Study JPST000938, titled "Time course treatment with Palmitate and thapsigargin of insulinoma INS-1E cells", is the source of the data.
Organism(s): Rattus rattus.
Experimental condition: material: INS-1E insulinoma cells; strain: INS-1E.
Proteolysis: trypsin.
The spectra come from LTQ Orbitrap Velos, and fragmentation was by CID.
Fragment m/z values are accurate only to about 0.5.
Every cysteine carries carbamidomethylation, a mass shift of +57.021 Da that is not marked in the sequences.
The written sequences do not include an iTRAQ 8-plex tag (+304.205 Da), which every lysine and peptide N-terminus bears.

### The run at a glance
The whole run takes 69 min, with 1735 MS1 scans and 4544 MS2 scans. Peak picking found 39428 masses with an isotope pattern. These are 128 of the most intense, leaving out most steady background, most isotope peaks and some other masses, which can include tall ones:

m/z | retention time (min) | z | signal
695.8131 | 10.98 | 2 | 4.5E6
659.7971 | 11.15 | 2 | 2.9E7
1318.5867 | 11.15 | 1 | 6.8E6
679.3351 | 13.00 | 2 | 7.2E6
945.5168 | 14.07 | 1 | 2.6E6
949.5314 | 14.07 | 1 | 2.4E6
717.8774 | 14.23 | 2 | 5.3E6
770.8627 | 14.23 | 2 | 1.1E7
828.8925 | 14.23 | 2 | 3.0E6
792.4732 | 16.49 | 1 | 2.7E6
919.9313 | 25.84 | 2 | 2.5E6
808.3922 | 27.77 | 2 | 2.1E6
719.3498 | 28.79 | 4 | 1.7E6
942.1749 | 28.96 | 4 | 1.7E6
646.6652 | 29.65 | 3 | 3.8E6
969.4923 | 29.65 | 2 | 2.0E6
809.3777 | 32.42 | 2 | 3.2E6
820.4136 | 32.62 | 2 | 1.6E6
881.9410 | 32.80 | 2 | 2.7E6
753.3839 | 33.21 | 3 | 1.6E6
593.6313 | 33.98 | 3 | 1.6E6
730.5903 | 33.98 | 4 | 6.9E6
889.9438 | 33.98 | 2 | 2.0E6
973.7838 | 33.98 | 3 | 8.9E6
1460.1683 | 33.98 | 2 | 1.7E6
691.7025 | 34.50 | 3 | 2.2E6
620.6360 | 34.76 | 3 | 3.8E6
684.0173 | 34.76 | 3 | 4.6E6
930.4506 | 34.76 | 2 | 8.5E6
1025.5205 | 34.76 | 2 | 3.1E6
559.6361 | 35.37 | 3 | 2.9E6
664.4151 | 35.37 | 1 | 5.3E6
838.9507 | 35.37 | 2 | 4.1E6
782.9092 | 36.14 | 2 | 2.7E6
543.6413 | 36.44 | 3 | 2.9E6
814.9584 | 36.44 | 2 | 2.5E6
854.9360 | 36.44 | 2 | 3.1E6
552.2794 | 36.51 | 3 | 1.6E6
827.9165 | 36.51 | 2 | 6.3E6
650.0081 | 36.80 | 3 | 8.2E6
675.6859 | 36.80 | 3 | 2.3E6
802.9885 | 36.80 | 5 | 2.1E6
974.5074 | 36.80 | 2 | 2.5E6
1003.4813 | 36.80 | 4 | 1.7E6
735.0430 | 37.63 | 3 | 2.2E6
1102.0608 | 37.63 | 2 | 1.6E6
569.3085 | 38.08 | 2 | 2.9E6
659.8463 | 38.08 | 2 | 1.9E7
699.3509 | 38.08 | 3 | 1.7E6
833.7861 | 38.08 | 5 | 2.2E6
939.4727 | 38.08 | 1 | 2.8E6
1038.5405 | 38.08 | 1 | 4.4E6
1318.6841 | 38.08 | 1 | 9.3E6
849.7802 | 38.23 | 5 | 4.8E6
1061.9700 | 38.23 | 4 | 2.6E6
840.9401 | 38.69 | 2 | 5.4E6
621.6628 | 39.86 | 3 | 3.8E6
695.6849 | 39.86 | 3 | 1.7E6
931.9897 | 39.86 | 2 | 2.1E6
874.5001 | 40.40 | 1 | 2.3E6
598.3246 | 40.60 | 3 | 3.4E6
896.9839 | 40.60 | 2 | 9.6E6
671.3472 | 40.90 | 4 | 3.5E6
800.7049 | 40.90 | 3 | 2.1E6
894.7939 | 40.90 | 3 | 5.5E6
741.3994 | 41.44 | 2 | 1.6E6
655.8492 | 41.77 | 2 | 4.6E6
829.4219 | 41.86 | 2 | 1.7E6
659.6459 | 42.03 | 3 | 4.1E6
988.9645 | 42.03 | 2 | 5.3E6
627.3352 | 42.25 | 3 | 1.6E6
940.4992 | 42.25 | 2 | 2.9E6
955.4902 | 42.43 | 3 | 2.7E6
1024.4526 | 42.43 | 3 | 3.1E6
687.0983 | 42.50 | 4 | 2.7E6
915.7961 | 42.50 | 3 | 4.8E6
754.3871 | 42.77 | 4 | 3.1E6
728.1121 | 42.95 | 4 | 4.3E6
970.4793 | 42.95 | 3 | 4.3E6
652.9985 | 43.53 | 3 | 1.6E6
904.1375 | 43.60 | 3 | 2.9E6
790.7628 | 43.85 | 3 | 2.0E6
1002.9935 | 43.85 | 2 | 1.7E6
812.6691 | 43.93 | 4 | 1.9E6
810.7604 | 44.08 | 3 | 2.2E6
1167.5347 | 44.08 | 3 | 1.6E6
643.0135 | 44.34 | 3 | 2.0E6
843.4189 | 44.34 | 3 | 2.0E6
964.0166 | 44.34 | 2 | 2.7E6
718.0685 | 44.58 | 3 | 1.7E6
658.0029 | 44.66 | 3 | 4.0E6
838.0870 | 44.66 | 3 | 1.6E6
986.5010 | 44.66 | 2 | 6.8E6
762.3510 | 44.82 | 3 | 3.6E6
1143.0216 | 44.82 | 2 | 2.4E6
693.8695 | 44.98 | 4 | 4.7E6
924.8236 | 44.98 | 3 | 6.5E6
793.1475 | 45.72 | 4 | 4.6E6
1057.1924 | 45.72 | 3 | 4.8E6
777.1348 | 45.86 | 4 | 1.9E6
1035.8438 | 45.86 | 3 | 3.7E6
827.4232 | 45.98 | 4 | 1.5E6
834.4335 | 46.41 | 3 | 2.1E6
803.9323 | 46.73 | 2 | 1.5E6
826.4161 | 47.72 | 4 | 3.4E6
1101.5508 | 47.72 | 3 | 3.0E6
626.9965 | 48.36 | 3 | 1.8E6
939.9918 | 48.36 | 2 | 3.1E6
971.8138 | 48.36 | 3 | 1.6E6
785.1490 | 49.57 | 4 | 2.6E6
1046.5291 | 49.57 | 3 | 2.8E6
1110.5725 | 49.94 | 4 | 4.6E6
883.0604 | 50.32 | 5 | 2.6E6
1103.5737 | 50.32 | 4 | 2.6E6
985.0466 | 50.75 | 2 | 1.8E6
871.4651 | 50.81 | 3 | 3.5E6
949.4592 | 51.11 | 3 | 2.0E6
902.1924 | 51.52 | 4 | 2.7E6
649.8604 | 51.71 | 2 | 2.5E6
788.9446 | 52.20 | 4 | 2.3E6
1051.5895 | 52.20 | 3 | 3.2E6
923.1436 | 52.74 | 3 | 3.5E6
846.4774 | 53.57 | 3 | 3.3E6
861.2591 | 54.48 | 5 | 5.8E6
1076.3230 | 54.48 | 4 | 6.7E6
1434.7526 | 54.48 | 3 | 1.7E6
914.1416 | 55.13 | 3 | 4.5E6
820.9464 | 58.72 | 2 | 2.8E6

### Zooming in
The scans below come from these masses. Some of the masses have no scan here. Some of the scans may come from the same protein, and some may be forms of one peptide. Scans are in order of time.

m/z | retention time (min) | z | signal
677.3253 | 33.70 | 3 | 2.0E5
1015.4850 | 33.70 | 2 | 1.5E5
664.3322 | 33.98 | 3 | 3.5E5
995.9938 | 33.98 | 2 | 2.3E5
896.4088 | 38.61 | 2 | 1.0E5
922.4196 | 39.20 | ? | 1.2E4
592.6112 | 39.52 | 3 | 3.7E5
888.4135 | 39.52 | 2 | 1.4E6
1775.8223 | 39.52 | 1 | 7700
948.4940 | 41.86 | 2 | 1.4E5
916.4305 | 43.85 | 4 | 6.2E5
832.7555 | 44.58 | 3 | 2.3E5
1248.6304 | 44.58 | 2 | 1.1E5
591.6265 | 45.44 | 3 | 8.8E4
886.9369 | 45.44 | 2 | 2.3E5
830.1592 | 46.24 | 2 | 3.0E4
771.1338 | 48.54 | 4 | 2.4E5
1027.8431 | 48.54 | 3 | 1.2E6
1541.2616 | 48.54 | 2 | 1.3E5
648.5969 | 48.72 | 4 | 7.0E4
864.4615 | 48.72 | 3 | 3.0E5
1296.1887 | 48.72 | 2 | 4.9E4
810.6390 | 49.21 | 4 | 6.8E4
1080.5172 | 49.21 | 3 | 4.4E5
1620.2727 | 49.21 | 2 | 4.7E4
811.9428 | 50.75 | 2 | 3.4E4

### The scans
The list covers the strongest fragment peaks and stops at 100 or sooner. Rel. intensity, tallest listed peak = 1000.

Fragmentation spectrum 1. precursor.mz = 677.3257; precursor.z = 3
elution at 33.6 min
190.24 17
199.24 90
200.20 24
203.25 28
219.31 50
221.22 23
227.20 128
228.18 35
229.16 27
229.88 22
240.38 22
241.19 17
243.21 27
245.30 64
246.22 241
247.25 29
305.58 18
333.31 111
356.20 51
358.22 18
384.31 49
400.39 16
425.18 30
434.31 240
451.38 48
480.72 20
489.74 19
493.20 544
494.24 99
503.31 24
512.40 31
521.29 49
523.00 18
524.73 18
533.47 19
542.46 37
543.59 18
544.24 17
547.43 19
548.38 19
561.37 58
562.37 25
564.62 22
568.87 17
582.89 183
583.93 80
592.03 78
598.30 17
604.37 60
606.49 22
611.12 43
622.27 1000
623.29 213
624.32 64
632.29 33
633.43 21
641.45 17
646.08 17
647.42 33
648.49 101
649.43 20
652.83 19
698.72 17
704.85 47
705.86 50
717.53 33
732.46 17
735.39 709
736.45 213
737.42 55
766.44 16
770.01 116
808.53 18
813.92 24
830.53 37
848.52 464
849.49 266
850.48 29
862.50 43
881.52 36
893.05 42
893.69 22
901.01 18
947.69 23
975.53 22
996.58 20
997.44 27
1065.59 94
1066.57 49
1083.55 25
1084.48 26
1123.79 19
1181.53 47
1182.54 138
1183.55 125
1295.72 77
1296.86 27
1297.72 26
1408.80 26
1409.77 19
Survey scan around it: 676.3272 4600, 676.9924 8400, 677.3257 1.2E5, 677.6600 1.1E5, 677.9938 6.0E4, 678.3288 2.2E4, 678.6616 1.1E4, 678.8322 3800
Plausible peptides:
1. ESTSGDDSVLIECSAR [99%]
Protein: Heat shock 70 kDa protein 14 (Hspa14, Q6AYB4, Rattus norvegicus)
Peak assignments: [(246.22, "y2"), (333.31, "y3"), (434.31, "b1"), (493.20, "y4"), (494.24, "y4 13C"), (503.31, "b2-H2O"), (521.29, "b2"), (542.46, "b8++"), (582.89, "b9-H2O++"), (622.27, "y5"), (623.29, "y5 13C"), (648.49, "b10++"), (735.39, "y6"), (736.45, "y6 13C"), (766.44, "b5"), (830.53, "y7-H2O"), (848.52, "y7"), (881.52, "b6"), (893.05, "b14++"), (947.69, "y8"), (1065.59, "b8-H2O"), (1066.57, "b8-H2O 13C"), (1083.55, "b8"), (1182.54, "b9"), (1183.55, "b9 13C"), (1295.72, "b10"), (1296.86, "b10 13C"), (1408.80, "b11"), (1409.77, "b11 13C")]

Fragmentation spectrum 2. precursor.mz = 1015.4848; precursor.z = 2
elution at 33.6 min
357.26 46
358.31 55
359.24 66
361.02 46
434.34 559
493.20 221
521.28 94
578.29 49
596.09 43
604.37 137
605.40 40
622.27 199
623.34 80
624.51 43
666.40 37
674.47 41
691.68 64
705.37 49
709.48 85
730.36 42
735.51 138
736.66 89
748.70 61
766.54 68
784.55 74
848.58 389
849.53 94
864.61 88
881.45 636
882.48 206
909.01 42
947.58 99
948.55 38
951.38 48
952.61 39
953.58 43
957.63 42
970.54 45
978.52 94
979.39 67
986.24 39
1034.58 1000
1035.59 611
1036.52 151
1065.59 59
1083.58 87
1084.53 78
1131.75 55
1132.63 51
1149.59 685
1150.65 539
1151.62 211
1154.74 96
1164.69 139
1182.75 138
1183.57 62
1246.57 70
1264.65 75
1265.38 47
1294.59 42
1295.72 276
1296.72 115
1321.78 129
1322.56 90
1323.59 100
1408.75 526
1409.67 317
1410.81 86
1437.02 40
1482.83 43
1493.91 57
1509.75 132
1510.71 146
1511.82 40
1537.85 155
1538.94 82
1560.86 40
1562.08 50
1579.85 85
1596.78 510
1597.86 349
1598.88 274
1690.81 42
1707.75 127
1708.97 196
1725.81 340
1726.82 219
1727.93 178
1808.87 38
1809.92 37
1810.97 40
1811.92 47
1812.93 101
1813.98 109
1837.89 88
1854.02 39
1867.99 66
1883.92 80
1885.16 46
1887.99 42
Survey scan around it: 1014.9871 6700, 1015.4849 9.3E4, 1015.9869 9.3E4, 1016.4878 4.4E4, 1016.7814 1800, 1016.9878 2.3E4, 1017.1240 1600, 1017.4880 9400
Same neutral mass as scan 1, at another charge and at about the same time. Recurring here: that scan's b6, b8, b10, y4, y5, y6, y7 and y8.
Plausible peptides:
1. ESTSGDDSVLIECSAR [99%]
Protein: Heat shock 70 kDa protein 14 (Hspa14, Q6AYB4, Rattus norvegicus)
Peak assignments: [(434.34, "b1"), (493.20, "y4"), (521.28, "b2"), (604.37, "b3-H2O"), (605.40, "b3-H2O 13C"), (622.27, "y5"), (623.34, "y5 13C"), (709.48, "b4"), (735.51, "y6"), (766.54, "b5"), (848.58, "y7"), (849.53, "y7 13C"), (881.45, "b6"), (882.48, "b6 13C"), (947.58, "y8"), (948.55, "y8 13C"), (978.52, "b7-H2O"), (979.39, "b7-H2O 13C"), (1034.58, "y9"), (1035.59, "y9 13C"), (1065.59, "b8-H2O"), (1083.58, "b8"), (1149.59, "y10"), (1150.65, "y10 13C"), (1246.57, "y11-H2O"), (1264.65, "y11"), (1295.72, "b10"), (1296.72, "b10 13C"), (1321.78, "y12"), (1408.75, "y13 or b11"), (1509.75, "y14"), (1510.71, "y14 13C"), (1537.85, "b12"), (1538.94, "b12 13C"), (1596.78, "y15"), (1597.86, "y15 13C"), (1837.89, "b15-H2O")]

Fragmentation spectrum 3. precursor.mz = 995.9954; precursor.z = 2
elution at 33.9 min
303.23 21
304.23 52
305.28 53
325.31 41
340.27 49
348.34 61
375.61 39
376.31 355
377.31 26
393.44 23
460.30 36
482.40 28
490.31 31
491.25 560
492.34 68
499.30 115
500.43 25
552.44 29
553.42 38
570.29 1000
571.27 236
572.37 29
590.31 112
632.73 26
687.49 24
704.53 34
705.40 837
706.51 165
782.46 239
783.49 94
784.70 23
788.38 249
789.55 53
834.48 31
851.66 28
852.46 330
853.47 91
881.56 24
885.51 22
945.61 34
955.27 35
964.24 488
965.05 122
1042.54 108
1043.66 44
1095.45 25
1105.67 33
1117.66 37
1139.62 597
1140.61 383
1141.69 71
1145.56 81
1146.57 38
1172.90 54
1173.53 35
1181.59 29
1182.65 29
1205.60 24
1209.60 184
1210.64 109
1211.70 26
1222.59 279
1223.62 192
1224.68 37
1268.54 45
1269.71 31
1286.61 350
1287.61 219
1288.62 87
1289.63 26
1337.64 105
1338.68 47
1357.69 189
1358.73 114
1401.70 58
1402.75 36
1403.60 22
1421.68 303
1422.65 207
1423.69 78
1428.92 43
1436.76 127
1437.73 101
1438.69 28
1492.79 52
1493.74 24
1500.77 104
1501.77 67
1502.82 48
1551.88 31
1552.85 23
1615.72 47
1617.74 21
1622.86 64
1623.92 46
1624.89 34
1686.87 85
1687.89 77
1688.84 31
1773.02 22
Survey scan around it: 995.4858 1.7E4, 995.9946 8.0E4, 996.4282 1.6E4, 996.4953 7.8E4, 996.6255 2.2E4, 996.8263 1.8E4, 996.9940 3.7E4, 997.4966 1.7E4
Plausible peptides:
1. ADVDM(+15.99)PPYPDAPVQR [99%]
Protein: Tudor domain-containing protein 7 (Tdrd7, Q9R1R4, Rattus norvegicus)
Peak assignments: [(303.23, "y2"), (348.34, "a1"), (376.31, "b1"), (377.31, "b1 13C"), (491.25, "b2"), (492.34, "b2 13C"), (499.30, "y4"), (500.43, "y4 13C"), (552.44, "y5-H2O"), (553.42, "y5-NH3"), (570.29, "y5"), (571.27, "y5 13C"), (590.31, "b3"), (687.49, "b4-H2O"), (705.40, "b4"), (706.51, "b4 13C"), (782.46, "y7"), (783.49, "y7 13C"), (834.48, "b5-H2O"), (852.46, "b5"), (853.47, "b5 13C"), (945.61, "y8"), (1042.54, "y9"), (1043.66, "y9 13C"), (1139.62, "y10"), (1140.61, "y10 13C"), (1181.59, "a8"), (1209.60, "b8"), (1210.64, "b8 13C"), (1268.54, "y11-H2O"), (1286.61, "y11"), (1287.61, "y11 13C"), (1401.70, "y12"), (1402.75, "y12 13C"), (1421.68, "b10"), (1422.65, "b10 13C"), (1492.79, "b11"), (1493.74, "b11 13C"), (1500.77, "y13"), (1501.77, "y13 13C"), (1615.72, "y14"), (1688.84, "b13")]

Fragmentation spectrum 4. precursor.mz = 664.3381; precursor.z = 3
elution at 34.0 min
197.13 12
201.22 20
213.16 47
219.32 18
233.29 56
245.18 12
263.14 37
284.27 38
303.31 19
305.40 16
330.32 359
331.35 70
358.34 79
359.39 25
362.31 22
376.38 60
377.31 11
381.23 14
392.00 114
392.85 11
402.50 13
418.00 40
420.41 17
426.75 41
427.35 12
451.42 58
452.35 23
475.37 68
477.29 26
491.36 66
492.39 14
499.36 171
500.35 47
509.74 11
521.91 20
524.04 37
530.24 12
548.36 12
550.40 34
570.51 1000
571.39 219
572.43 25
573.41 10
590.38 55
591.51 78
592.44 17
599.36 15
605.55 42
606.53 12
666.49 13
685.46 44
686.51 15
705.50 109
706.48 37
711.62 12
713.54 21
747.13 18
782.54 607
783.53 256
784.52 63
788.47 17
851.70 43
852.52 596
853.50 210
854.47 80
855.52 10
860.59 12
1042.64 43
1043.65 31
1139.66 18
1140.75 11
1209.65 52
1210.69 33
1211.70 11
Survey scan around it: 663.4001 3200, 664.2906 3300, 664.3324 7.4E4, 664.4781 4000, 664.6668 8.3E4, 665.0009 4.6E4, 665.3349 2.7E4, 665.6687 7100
The same neutral mass as scan 3, in a different charge state and at about the same time. The peaks in common include scan 3's b3, b4, b5, b8, y4, y7, y9 and y10.
Plausible peptides:
1. ADVDM(+15.99)PPYPDAPVQR [90%]
Protein: Tudor domain-containing protein 7 (Tdrd7, Q9R1R4, Rattus norvegicus)
Peak assignments: [(376.38, "b1"), (377.31, "b1 13C"), (392.00, "y7++"), (491.36, "b2"), (492.39, "b2 13C"), (499.36, "y4"), (500.35, "y4 13C"), (521.91, "y9++"), (524.04, "b7++"), (570.51, "y5 or y10++"), (590.38, "b3"), (605.55, "b8++"), (685.46, "y6"), (686.51, "y6 13C"), (705.50, "b4"), (706.48, "b4 13C"), (782.54, "y7"), (783.53, "y7 13C"), (852.52, "b5"), (853.50, "b5 13C"), (1042.64, "y9"), (1043.65, "y9 13C"), (1139.66, "y10"), (1140.75, "y10 13C"), (1209.65, "b8"), (1210.69, "b8 13C")]

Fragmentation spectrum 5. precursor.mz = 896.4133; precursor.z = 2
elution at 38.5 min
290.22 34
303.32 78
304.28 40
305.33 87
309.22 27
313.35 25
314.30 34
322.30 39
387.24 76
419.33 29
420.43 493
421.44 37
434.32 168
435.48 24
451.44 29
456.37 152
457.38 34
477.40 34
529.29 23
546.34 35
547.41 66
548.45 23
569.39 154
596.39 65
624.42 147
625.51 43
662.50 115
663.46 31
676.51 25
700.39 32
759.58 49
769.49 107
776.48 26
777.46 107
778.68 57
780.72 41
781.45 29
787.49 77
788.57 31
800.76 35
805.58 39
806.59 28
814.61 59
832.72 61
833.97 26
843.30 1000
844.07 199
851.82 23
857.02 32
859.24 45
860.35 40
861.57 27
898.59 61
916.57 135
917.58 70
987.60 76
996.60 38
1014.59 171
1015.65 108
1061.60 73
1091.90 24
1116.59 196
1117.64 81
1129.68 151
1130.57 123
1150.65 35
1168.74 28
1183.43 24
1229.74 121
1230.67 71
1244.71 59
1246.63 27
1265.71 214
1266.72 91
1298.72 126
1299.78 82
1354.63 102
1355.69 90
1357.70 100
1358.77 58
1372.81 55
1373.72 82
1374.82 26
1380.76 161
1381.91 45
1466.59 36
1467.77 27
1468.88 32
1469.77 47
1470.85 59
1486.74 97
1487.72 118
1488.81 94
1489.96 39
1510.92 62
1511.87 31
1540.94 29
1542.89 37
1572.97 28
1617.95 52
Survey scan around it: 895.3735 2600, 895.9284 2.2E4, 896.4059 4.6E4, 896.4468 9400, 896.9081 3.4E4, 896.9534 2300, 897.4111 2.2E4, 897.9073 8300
Plausible peptides:
1. DGFYEAELCP(+15.99)DR [70%]
Protein: Transcription factor p65 (Rela, Q7TQN4, Rattus norvegicus), if the peptide is right
Peak assignments: [(290.22, "y2"), (420.43, "b1"), (421.44, "b1 13C"), (477.40, "b2"), (546.34, "y4-NH3"), (596.39, "a3"), (624.42, "b3"), (625.51, "b3 13C"), (676.51, "y5"), (759.58, "a4"), (769.49, "b4-H2O"), (805.58, "y6"), (898.59, "b5-H2O"), (916.57, "b5"), (917.58, "b5 13C"), (1116.59, "b7"), (1117.64, "b7 13C"), (1150.65, "y9-H2O"), (1168.74, "y9"), (1229.74, "b8"), (1230.67, "b8 13C"), (1298.72, "y10-NH3"), (1299.78, "y10-NH3 13C"), (1354.63, "y11-H2O"), (1617.95, "b11")]

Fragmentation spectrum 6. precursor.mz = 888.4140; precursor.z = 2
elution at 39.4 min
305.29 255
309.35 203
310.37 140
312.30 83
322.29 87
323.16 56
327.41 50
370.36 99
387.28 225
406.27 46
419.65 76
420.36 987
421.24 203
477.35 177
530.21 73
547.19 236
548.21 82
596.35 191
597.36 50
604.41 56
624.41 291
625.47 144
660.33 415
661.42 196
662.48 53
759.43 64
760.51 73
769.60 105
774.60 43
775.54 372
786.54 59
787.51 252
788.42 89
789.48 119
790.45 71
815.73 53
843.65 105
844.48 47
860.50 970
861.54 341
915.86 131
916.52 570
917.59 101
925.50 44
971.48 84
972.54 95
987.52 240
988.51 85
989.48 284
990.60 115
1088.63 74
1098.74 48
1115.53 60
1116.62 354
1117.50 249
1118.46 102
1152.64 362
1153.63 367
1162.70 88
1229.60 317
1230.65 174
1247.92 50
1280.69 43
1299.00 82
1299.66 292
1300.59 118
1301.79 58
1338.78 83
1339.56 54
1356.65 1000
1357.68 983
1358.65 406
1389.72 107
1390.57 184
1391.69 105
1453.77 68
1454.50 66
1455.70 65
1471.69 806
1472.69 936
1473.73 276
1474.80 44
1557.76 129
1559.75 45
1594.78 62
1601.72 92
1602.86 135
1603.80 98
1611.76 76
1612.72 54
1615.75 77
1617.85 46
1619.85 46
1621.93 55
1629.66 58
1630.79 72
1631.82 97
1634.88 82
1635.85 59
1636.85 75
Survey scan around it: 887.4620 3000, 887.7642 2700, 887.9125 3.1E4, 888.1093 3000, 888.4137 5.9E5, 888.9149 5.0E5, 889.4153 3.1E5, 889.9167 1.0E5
Plausible peptides:
1. DGFYEAELCPDR [99%]
Protein: Transcription factor p65 (Rela, Q7TQN4, Rattus norvegicus)
Peak assignments: [(387.28, "y3"), (420.36, "b1"), (421.24, "b1 13C"), (477.35, "b2"), (530.21, "y4-NH3"), (547.19, "y4"), (548.21, "y4 13C"), (596.35, "a3"), (624.41, "b3"), (625.47, "b3 13C"), (660.33, "y5"), (661.42, "y5 13C"), (759.43, "a4"), (769.60, "b4-H2O"), (787.51, "b4"), (788.42, "b4 13C"), (789.48, "y6"), (790.45, "y6 13C"), (860.50, "y7"), (861.54, "y7 13C"), (916.52, "b5"), (917.59, "b5 13C"), (971.48, "y8-H2O"), (972.54, "y8-NH3"), (987.52, "b6"), (988.51, "b6 13C"), (989.48, "y8"), (990.60, "y8 13C"), (1088.63, "a7"), (1116.62, "b7"), (1117.50, "b7 13C"), (1152.64, "y9"), (1229.60, "b8"), (1230.65, "b8 13C"), (1299.66, "y10"), (1300.59, "y10 13C"), (1356.65, "y11"), (1357.68, "y11 13C"), (1389.72, "b9"), (1601.72, "b11")]

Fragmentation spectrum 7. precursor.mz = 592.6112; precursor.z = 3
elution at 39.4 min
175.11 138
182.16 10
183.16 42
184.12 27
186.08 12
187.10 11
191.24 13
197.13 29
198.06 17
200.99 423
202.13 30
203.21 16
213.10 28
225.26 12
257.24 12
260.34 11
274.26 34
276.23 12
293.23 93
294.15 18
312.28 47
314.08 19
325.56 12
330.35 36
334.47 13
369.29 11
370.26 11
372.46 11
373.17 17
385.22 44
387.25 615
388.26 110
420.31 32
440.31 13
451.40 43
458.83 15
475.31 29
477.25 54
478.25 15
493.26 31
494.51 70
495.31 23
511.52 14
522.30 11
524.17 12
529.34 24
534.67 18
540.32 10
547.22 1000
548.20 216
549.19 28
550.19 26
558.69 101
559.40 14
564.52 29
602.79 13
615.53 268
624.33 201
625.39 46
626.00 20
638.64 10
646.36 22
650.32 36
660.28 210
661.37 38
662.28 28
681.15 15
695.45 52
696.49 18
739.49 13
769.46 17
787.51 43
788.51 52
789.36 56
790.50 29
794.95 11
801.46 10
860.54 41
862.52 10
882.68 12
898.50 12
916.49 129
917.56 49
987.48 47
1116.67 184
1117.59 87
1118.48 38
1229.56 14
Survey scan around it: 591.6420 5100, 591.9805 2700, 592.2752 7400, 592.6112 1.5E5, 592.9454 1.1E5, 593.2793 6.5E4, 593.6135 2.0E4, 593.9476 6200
The same neutral mass as scan 6, at another charge and at about the same time. Recurring here: that scan's b5, b6, b7, y3, y4, y5, y6 and y7.
Plausible peptides:
1. DGFYEAELCPDR [99%]
Protein: Transcription factor p65 (Rela, Q7TQN4, Rattus norvegicus)
Peak assignments: [(175.11, "y1"), (274.26, "y4++"), (387.25, "y3"), (388.26, "y3 13C"), (420.31, "b1"), (477.25, "b2"), (478.25, "b2 13C"), (547.22, "y4"), (548.20, "y4 13C"), (558.69, "b7++"), (615.53, "b8++"), (624.33, "b3"), (625.39, "b3 13C"), (650.32, "y10++"), (660.28, "y5"), (661.37, "y5 13C"), (695.45, "b9++"), (787.51, "b4"), (789.36, "y6"), (790.50, "y6 13C"), (860.54, "y7"), (916.49, "b5"), (917.56, "b5 13C"), (987.48, "b6"), (1116.67, "b7"), (1117.59, "b7 13C")]

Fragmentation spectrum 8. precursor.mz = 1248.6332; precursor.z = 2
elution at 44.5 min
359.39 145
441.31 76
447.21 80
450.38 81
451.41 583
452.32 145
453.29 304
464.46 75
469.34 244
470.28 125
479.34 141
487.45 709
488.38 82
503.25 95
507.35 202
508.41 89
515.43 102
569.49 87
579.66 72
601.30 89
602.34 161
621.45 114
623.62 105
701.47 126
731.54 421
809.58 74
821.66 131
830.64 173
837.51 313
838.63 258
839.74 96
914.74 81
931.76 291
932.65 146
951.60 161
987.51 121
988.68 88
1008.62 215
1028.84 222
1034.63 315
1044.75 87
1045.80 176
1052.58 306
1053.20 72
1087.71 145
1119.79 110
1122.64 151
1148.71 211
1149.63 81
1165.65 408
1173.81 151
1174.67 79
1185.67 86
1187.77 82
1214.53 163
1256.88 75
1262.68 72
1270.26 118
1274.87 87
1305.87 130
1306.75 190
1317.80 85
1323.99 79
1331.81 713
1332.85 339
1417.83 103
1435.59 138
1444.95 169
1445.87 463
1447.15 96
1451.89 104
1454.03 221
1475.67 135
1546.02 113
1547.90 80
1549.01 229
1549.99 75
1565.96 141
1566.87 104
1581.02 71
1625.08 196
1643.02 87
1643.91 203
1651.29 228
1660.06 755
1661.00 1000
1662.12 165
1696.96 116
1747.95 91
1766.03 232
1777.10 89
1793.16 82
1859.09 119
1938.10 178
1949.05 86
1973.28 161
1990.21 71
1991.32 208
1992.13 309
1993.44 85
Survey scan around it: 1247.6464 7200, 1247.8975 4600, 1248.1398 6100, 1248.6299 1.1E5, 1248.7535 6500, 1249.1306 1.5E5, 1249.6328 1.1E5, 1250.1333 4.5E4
Plausible peptides:
1. W(+15.99)NTDNTLGTEITVEDQLAR [90%]
Protein: Non-selective voltage-gated ion channel VDAC1 (Vdac1, Q9Z2L0, Rattus norvegicus)
Peak assignments: [(359.39, "y3"), (469.34, "y4-H2O"), (479.34, "a1"), (487.45, "y4"), (488.38, "y4 13C"), (507.35, "b1"), (508.41, "b1 13C"), (602.34, "y5"), (621.45, "b2"), (731.54, "y6"), (809.58, "a4"), (830.64, "y7"), (837.51, "b4"), (951.60, "b5"), (1034.63, "b6-H2O"), (1044.75, "y9"), (1052.58, "b6"), (1148.71, "b7-NH3"), (1149.63, "b7-NH3 13C"), (1165.65, "b7"), (1173.81, "y10"), (1174.67, "y10 13C"), (1256.88, "y11-H2O"), (1274.87, "y11"), (1306.75, "b9-NH3"), (1331.81, "y12"), (1332.85, "y12 13C"), (1444.95, "y13"), (1546.02, "y14"), (1547.90, "b11-H2O"), (1565.96, "b11"), (1566.87, "b11 13C"), (1660.06, "y15"), (1747.95, "b13-H2O"), (1766.03, "b13"), (1990.21, "y18"), (1992.13, "b15-H2O")]

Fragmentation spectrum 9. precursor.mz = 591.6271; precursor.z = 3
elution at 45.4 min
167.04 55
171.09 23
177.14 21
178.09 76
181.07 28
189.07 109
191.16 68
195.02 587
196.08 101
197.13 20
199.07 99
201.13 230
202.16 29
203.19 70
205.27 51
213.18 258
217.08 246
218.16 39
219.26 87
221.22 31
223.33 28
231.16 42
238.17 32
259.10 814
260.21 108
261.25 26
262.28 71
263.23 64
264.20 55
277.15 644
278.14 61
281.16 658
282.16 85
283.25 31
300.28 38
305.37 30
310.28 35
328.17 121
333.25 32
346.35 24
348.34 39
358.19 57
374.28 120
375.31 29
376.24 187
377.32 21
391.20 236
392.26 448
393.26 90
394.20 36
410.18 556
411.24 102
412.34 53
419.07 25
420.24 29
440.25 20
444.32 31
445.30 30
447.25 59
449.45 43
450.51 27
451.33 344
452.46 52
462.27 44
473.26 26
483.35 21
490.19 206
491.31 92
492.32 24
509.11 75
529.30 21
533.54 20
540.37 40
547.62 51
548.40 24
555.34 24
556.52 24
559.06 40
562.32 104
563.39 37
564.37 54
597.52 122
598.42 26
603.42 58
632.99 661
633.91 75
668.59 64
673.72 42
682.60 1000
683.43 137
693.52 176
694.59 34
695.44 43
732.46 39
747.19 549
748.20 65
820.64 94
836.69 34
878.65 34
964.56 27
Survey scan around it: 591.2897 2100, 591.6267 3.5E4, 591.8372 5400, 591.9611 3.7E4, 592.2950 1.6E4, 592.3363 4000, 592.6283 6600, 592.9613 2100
Plausible peptides:
1. RFLDELDAVEM(+15.99)D [99%]
Protein: DNA-directed RNA polymerases I and III subunit RPAC1 (Polr1c, A6JIS7, Rattus norvegicus)
Peak assignments: [(281.16, "y2"), (410.18, "y3"), (411.24, "y3 13C"), (509.11, "y4"), (562.32, "y5-H2O"), (563.39, "y5-H2O 13C"), (597.52, "b7++"), (632.99, "b8++"), (682.60, "b9++"), (693.52, "a3"), (747.19, "b10++"), (820.64, "b11++")]

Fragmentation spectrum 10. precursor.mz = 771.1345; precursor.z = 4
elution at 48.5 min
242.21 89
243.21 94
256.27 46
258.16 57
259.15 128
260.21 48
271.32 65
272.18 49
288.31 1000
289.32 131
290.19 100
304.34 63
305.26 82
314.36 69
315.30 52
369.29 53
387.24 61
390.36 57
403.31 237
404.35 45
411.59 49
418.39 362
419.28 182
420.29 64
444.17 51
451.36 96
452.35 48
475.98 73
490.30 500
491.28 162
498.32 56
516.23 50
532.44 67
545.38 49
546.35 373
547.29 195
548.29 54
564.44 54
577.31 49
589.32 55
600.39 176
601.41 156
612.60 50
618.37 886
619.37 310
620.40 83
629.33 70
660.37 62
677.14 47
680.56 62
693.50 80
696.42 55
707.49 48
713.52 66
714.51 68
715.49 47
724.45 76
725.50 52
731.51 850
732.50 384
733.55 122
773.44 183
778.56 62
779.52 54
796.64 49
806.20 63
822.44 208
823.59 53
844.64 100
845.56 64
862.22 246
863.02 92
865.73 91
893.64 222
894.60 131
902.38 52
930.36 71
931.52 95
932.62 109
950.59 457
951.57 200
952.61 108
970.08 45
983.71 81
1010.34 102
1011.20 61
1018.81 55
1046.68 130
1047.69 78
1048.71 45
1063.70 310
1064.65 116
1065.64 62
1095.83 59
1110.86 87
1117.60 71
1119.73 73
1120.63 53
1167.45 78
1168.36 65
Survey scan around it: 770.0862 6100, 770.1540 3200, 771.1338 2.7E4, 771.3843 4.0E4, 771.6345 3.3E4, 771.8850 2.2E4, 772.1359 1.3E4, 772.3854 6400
Plausible peptides:
1. LQM(+15.99)EAGLCEEQLNQADSLLQSDIR [99%]
Protein: a variant or close relative of Plectin (Plec, P30427, Rattus norvegicus)
Peak assignments: [(288.31, "y2"), (390.36, "a1"), (403.31, "y3"), (404.35, "y3 13C"), (418.39, "b1"), (490.30, "y4"), (491.28, "y4 13C"), (546.35, "b2"), (600.39, "y5-H2O"), (618.37, "y5"), (619.37, "y5 13C"), (680.56, "y12++"), (693.50, "b3"), (713.52, "y6-H2O"), (731.51, "y6"), (732.50, "y6 13C"), (822.44, "b4"), (823.59, "b4 13C"), (844.64, "y7"), (845.56, "y7 13C"), (862.22, "b12++"), (865.73, "y15++"), (893.64, "b5"), (894.60, "b5 13C"), (931.52, "y8"), (932.62, "b6-H2O"), (950.59, "b6"), (951.57, "b6 13C"), (1010.34, "y17++"), (1046.68, "y9"), (1047.69, "y9 13C"), (1063.70, "b7"), (1064.65, "b7 13C"), (1117.60, "y10")]

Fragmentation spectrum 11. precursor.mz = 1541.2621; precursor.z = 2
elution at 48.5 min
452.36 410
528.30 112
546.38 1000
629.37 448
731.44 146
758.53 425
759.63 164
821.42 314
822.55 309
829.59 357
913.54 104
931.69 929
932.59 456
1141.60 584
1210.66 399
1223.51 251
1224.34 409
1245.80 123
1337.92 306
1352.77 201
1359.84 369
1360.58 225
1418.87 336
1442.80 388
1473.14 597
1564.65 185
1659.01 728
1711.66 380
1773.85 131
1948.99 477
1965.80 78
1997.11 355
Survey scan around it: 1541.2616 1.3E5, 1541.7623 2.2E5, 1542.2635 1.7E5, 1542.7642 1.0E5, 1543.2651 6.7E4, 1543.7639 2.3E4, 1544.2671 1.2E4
Same neutral mass as scan 10, in a different charge state and at about the same time. The peaks in common include that scan's b2, y6 and y8.
Plausible peptides:
1. LQM(+15.99)EAGLCEEQLNQADSLLQSDIR [90%]
Protein: a variant or close relative of Plectin (Plec, P30427, Rattus norvegicus)
Peak assignments: [(528.30, "b2-H2O"), (546.38, "b2"), (731.44, "y6"), (913.54, "y8-H2O"), (931.69, "y8"), (932.59, "y8 13C"), (1223.51, "b8"), (1245.80, "y11"), (1352.77, "b9"), (1359.84, "y12"), (1473.14, "y13")]

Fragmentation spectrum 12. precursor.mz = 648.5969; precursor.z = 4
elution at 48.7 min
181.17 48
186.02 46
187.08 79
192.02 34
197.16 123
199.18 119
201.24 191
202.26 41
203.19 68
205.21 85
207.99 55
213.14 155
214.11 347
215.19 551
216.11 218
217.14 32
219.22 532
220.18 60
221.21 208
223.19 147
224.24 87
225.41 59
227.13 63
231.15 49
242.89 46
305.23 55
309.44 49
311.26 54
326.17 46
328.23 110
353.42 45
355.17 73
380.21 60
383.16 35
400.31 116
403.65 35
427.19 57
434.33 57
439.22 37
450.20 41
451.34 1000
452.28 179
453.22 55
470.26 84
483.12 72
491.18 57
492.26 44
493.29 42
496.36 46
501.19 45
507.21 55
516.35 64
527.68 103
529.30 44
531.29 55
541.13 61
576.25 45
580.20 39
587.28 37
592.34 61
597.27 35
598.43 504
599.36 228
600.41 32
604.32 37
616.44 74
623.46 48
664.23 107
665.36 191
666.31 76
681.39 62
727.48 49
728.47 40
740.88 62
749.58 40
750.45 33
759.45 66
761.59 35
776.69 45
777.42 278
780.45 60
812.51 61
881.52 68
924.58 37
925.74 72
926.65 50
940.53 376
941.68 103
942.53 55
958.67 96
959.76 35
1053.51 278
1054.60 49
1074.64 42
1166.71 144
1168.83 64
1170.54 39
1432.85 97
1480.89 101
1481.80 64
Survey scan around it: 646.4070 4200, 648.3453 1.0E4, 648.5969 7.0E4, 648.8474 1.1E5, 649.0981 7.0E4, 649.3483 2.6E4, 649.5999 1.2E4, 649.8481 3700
Plausible peptides:
1. DDELYILTNVGEPTEFK [99%]
Protein: Prolyl endopeptidase-like (Prepl, Q5HZA6, Rattus norvegicus)
Peak assignments: [(434.33, "y1-NH3"), (451.34, "y1"), (452.28, "y1 13C"), (507.21, "a2"), (527.68, "y6++ or b6++"), (598.43, "y2"), (599.36, "y2 13C"), (664.23, "b3"), (727.48, "y3"), (740.88, "b10++"), (759.45, "b4-H2O"), (777.42, "b4"), (940.53, "b5"), (941.68, "b5 13C"), (1053.51, "b6"), (1166.71, "b7"), (1480.89, "b10"), (1481.80, "b10 13C")]

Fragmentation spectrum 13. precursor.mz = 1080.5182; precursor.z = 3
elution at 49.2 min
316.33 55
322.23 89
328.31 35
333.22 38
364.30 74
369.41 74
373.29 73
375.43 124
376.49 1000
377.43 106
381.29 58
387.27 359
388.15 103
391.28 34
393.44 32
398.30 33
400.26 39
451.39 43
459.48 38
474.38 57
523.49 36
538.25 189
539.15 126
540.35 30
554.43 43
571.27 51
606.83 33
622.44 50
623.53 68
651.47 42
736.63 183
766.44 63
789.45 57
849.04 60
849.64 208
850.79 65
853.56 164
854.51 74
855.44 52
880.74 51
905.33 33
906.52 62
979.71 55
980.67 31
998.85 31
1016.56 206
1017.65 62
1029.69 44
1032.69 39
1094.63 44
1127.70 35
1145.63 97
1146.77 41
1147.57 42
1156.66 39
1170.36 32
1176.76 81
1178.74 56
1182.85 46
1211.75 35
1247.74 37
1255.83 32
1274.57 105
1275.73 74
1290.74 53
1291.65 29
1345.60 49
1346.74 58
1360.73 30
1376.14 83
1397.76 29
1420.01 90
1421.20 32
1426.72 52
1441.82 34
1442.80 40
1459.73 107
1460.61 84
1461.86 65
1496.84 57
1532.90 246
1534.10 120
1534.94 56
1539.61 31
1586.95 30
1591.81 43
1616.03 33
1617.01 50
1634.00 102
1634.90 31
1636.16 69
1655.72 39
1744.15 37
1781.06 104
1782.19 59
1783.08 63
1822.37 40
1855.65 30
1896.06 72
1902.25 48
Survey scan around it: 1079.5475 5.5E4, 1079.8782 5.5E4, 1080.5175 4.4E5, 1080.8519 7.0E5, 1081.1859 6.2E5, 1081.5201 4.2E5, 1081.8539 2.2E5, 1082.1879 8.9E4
Plausible peptides:
1. AFVNLPTENELTFNAEEYSDISEM(+15.99)R [99%]
Protein: Nck-associated protein 1 (Nckap1, P55161, Rattus norvegicus)
Peak assignments: [(322.23, "y2"), (376.49, "b1"), (377.43, "b1 13C"), (451.39, "y3"), (523.49, "b2"), (538.25, "y4"), (622.44, "b3"), (651.47, "y5"), (736.63, "b4"), (766.44, "y6"), (849.64, "b5"), (850.79, "b5 13C"), (853.56, "y7"), (1016.56, "y8"), (1017.65, "y8 13C"), (1029.69, "b7-H2O"), (1032.69, "y17++"), (1145.63, "y9"), (1146.77, "y9 13C"), (1147.57, "y19++"), (1176.76, "b8"), (1274.57, "y10"), (1275.73, "y10 13C"), (1290.74, "b9"), (1291.65, "b9 13C"), (1345.60, "y11"), (1420.01, "b10"), (1421.20, "b10 13C"), (1459.73, "y12"), (1460.61, "y12 13C"), (1532.90, "b11"), (1534.10, "b11 13C"), (1616.03, "b12-H2O"), (1617.01, "b12-NH3"), (1634.00, "b12"), (1634.90, "b12 13C"), (1781.06, "b13"), (1782.19, "b13 13C")]

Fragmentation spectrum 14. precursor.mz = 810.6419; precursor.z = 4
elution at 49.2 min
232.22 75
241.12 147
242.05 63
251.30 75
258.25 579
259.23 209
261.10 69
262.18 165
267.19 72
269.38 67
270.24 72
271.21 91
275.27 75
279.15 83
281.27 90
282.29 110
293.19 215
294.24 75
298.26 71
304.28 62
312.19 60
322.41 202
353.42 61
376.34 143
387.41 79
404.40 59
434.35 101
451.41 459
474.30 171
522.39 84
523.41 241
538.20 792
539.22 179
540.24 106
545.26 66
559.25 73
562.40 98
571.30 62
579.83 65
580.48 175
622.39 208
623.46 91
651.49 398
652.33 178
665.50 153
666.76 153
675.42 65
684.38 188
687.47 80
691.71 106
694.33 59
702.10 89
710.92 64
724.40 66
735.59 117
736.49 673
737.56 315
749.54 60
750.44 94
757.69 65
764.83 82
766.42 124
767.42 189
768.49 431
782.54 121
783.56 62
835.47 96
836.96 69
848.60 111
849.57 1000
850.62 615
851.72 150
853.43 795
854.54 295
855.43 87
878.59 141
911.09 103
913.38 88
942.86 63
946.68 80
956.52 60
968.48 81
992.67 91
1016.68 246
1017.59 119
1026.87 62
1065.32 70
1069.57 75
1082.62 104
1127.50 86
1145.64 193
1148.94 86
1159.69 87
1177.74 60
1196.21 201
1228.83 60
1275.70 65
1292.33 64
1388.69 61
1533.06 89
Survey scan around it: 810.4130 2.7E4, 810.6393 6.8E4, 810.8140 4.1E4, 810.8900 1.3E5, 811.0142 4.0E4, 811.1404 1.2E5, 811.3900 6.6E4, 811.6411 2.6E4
The same neutral mass as scan 13, at another charge and at about the same time. Shared peaks include that scan's y2, y3, y4, y5, y6, y7, y8 and y9.
Plausible peptides:
1. AFVNLPTENELTFNAEEYSDISEM(+15.99)R [99%]
Protein: Nck-associated protein 1 (Nckap1, P55161, Rattus norvegicus)
Peak assignments: [(304.28, "y2-H2O"), (322.41, "y2"), (376.34, "b1"), (434.35, "y3-NH3"), (451.41, "y3"), (523.41, "b2"), (538.20, "y4"), (539.22, "y4 13C"), (622.39, "b3"), (623.46, "b3 13C"), (651.49, "y5"), (652.33, "y5 13C"), (736.49, "b4"), (737.56, "b4 13C"), (766.42, "y6"), (835.47, "y7-H2O"), (849.57, "b5"), (850.62, "b5 13C"), (853.43, "y7"), (911.09, "y15++"), (946.68, "b6"), (1016.68, "y8"), (1017.59, "y8 13C"), (1127.50, "y9-H2O"), (1145.64, "y9"), (1159.69, "b8-NH3"), (1196.21, "y20++"), (1228.83, "b19-H2O++"), (1533.06, "b11 or b24++")]

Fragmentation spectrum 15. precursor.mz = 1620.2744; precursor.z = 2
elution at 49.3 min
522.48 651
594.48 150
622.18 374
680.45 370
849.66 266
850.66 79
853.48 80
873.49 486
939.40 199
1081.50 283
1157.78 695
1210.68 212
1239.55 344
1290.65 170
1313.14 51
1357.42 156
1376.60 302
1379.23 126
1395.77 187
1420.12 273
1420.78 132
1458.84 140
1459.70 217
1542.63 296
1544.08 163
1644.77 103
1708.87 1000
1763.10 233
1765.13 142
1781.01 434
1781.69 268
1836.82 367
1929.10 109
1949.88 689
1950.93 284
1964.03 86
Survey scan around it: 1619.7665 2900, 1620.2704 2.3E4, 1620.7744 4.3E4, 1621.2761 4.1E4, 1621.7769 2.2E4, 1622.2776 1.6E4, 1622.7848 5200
The same neutral mass as scan 13, at another charge and at about the same time. Shared peaks include scan 13's b3, b5, b9, b13, y7 and y12.
Plausible peptides:
1. AFVNLPTENELTFNAEEYSDISEM(+15.99)R [90%]
Protein: Nck-associated protein 1 (Nckap1, P55161, Rattus norvegicus)
Peak assignments: [(594.48, "a3"), (622.18, "b3"), (849.66, "b5"), (850.66, "b5 13C"), (853.48, "y7"), (1290.65, "b9"), (1459.70, "y12"), (1763.10, "b13-H2O"), (1781.01, "b13"), (1949.88, "y16"), (1950.93, "y16 13C")]

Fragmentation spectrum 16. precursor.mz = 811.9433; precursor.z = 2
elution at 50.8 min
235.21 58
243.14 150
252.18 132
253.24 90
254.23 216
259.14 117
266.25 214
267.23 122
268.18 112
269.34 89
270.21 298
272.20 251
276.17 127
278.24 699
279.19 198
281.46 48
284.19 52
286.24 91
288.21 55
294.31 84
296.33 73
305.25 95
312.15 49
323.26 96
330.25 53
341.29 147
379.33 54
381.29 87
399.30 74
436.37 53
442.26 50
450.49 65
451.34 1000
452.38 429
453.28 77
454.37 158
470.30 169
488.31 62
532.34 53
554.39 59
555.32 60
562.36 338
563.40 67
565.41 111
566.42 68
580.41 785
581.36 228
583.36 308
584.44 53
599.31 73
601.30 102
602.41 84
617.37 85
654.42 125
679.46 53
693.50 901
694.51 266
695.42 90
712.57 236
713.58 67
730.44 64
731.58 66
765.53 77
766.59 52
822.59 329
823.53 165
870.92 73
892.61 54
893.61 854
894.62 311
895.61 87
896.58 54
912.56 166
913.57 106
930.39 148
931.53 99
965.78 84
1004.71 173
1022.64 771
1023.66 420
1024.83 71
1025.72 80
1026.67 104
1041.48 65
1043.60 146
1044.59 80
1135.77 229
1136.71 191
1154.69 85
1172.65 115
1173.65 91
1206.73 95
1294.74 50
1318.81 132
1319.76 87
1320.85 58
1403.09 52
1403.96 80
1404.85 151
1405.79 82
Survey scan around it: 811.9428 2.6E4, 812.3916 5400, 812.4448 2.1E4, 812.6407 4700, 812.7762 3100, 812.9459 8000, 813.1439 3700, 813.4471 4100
Plausible peptides:
1. HCQAELEK [95%]
Protein: RCG28728, isoform CRA_a (Gbp4, A6HW65, Rattus norvegicus)
Peak assignments: [(442.26, "b1"), (451.34, "y1"), (562.36, "y2-H2O"), (580.41, "y2"), (581.36, "y2 13C"), (693.50, "y3"), (694.51, "y3 13C"), (730.44, "b3"), (822.59, "y4"), (823.53, "y4 13C"), (893.61, "y5"), (894.62, "y5 13C"), (912.56, "b5-H2O"), (913.57, "b5-H2O 13C"), (930.39, "b5"), (931.53, "b5 13C"), (1043.60, "b6"), (1044.59, "b6 13C"), (1154.69, "b7-H2O"), (1172.65, "b7"), (1173.65, "b7 13C")]

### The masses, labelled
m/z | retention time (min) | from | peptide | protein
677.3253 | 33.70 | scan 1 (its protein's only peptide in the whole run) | ESTSGDDSVLIECSAR | Hspa14 (rests on one peptide)
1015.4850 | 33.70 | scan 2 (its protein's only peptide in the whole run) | ESTSGDDSVLIECSAR | Hspa14 (rests on one peptide)
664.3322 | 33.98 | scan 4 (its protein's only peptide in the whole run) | ADVDM(+15.99)PPYPDAPVQR | Tdrd7 (rests on one peptide)
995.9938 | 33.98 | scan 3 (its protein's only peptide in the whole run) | ADVDM(+15.99)PPYPDAPVQR | Tdrd7 (rests on one peptide)
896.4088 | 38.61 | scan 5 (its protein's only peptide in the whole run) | DGFYEAELCP(+15.99)DR (uncertain) | Rela, if the peptide is right (rests on one peptide)
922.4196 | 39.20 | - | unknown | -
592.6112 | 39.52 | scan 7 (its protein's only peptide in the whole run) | DGFYEAELCPDR | Rela (rests on one peptide)
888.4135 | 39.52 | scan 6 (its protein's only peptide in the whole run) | DGFYEAELCPDR | Rela (rests on one peptide)
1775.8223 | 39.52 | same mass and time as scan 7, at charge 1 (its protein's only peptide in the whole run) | DGFYEAELCPDR | Rela (rests on one peptide)
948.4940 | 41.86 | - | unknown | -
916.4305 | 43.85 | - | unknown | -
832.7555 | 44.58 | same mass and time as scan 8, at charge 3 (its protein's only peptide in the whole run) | W(+15.99)NTDNTLGTEITVEDQLAR | Vdac1 (rests on one peptide)
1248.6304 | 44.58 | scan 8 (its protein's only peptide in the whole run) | W(+15.99)NTDNTLGTEITVEDQLAR | Vdac1 (rests on one peptide)
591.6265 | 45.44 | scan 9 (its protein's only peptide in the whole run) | RFLDELDAVEM(+15.99)D | Polr1c (rests on one peptide)
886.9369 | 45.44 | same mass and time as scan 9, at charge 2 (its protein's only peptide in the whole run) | RFLDELDAVEM(+15.99)D | Polr1c (rests on one peptide)
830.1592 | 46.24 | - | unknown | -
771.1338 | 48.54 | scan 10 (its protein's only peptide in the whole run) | LQM(+15.99)EAGLCEEQLNQADSLLQSDIR | a variant or close relative of Plec (rests on one peptide)
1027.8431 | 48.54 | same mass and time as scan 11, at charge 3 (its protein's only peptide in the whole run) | LQM(+15.99)EAGLCEEQLNQADSLLQSDIR | a variant or close relative of Plec (rests on one peptide)
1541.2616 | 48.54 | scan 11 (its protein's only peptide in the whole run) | LQM(+15.99)EAGLCEEQLNQADSLLQSDIR | a variant or close relative of Plec (rests on one peptide)
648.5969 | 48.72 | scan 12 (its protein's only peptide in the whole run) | DDELYILTNVGEPTEFK | Prepl (rests on one peptide)
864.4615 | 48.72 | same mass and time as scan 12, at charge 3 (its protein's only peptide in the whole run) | DDELYILTNVGEPTEFK | Prepl (rests on one peptide)
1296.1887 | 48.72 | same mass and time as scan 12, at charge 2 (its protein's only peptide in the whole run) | DDELYILTNVGEPTEFK | Prepl (rests on one peptide)
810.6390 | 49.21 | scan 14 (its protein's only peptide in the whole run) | AFVNLPTENELTFNAEEYSDISEM(+15.99)R | Nckap1 (rests on one peptide)
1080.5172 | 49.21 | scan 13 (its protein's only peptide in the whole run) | AFVNLPTENELTFNAEEYSDISEM(+15.99)R | Nckap1 (rests on one peptide)
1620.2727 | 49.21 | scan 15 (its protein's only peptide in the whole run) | AFVNLPTENELTFNAEEYSDISEM(+15.99)R | Nckap1 (rests on one peptide)
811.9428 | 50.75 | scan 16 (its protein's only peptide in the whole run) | HCQAELEK | Gbp4 (rests on one peptide)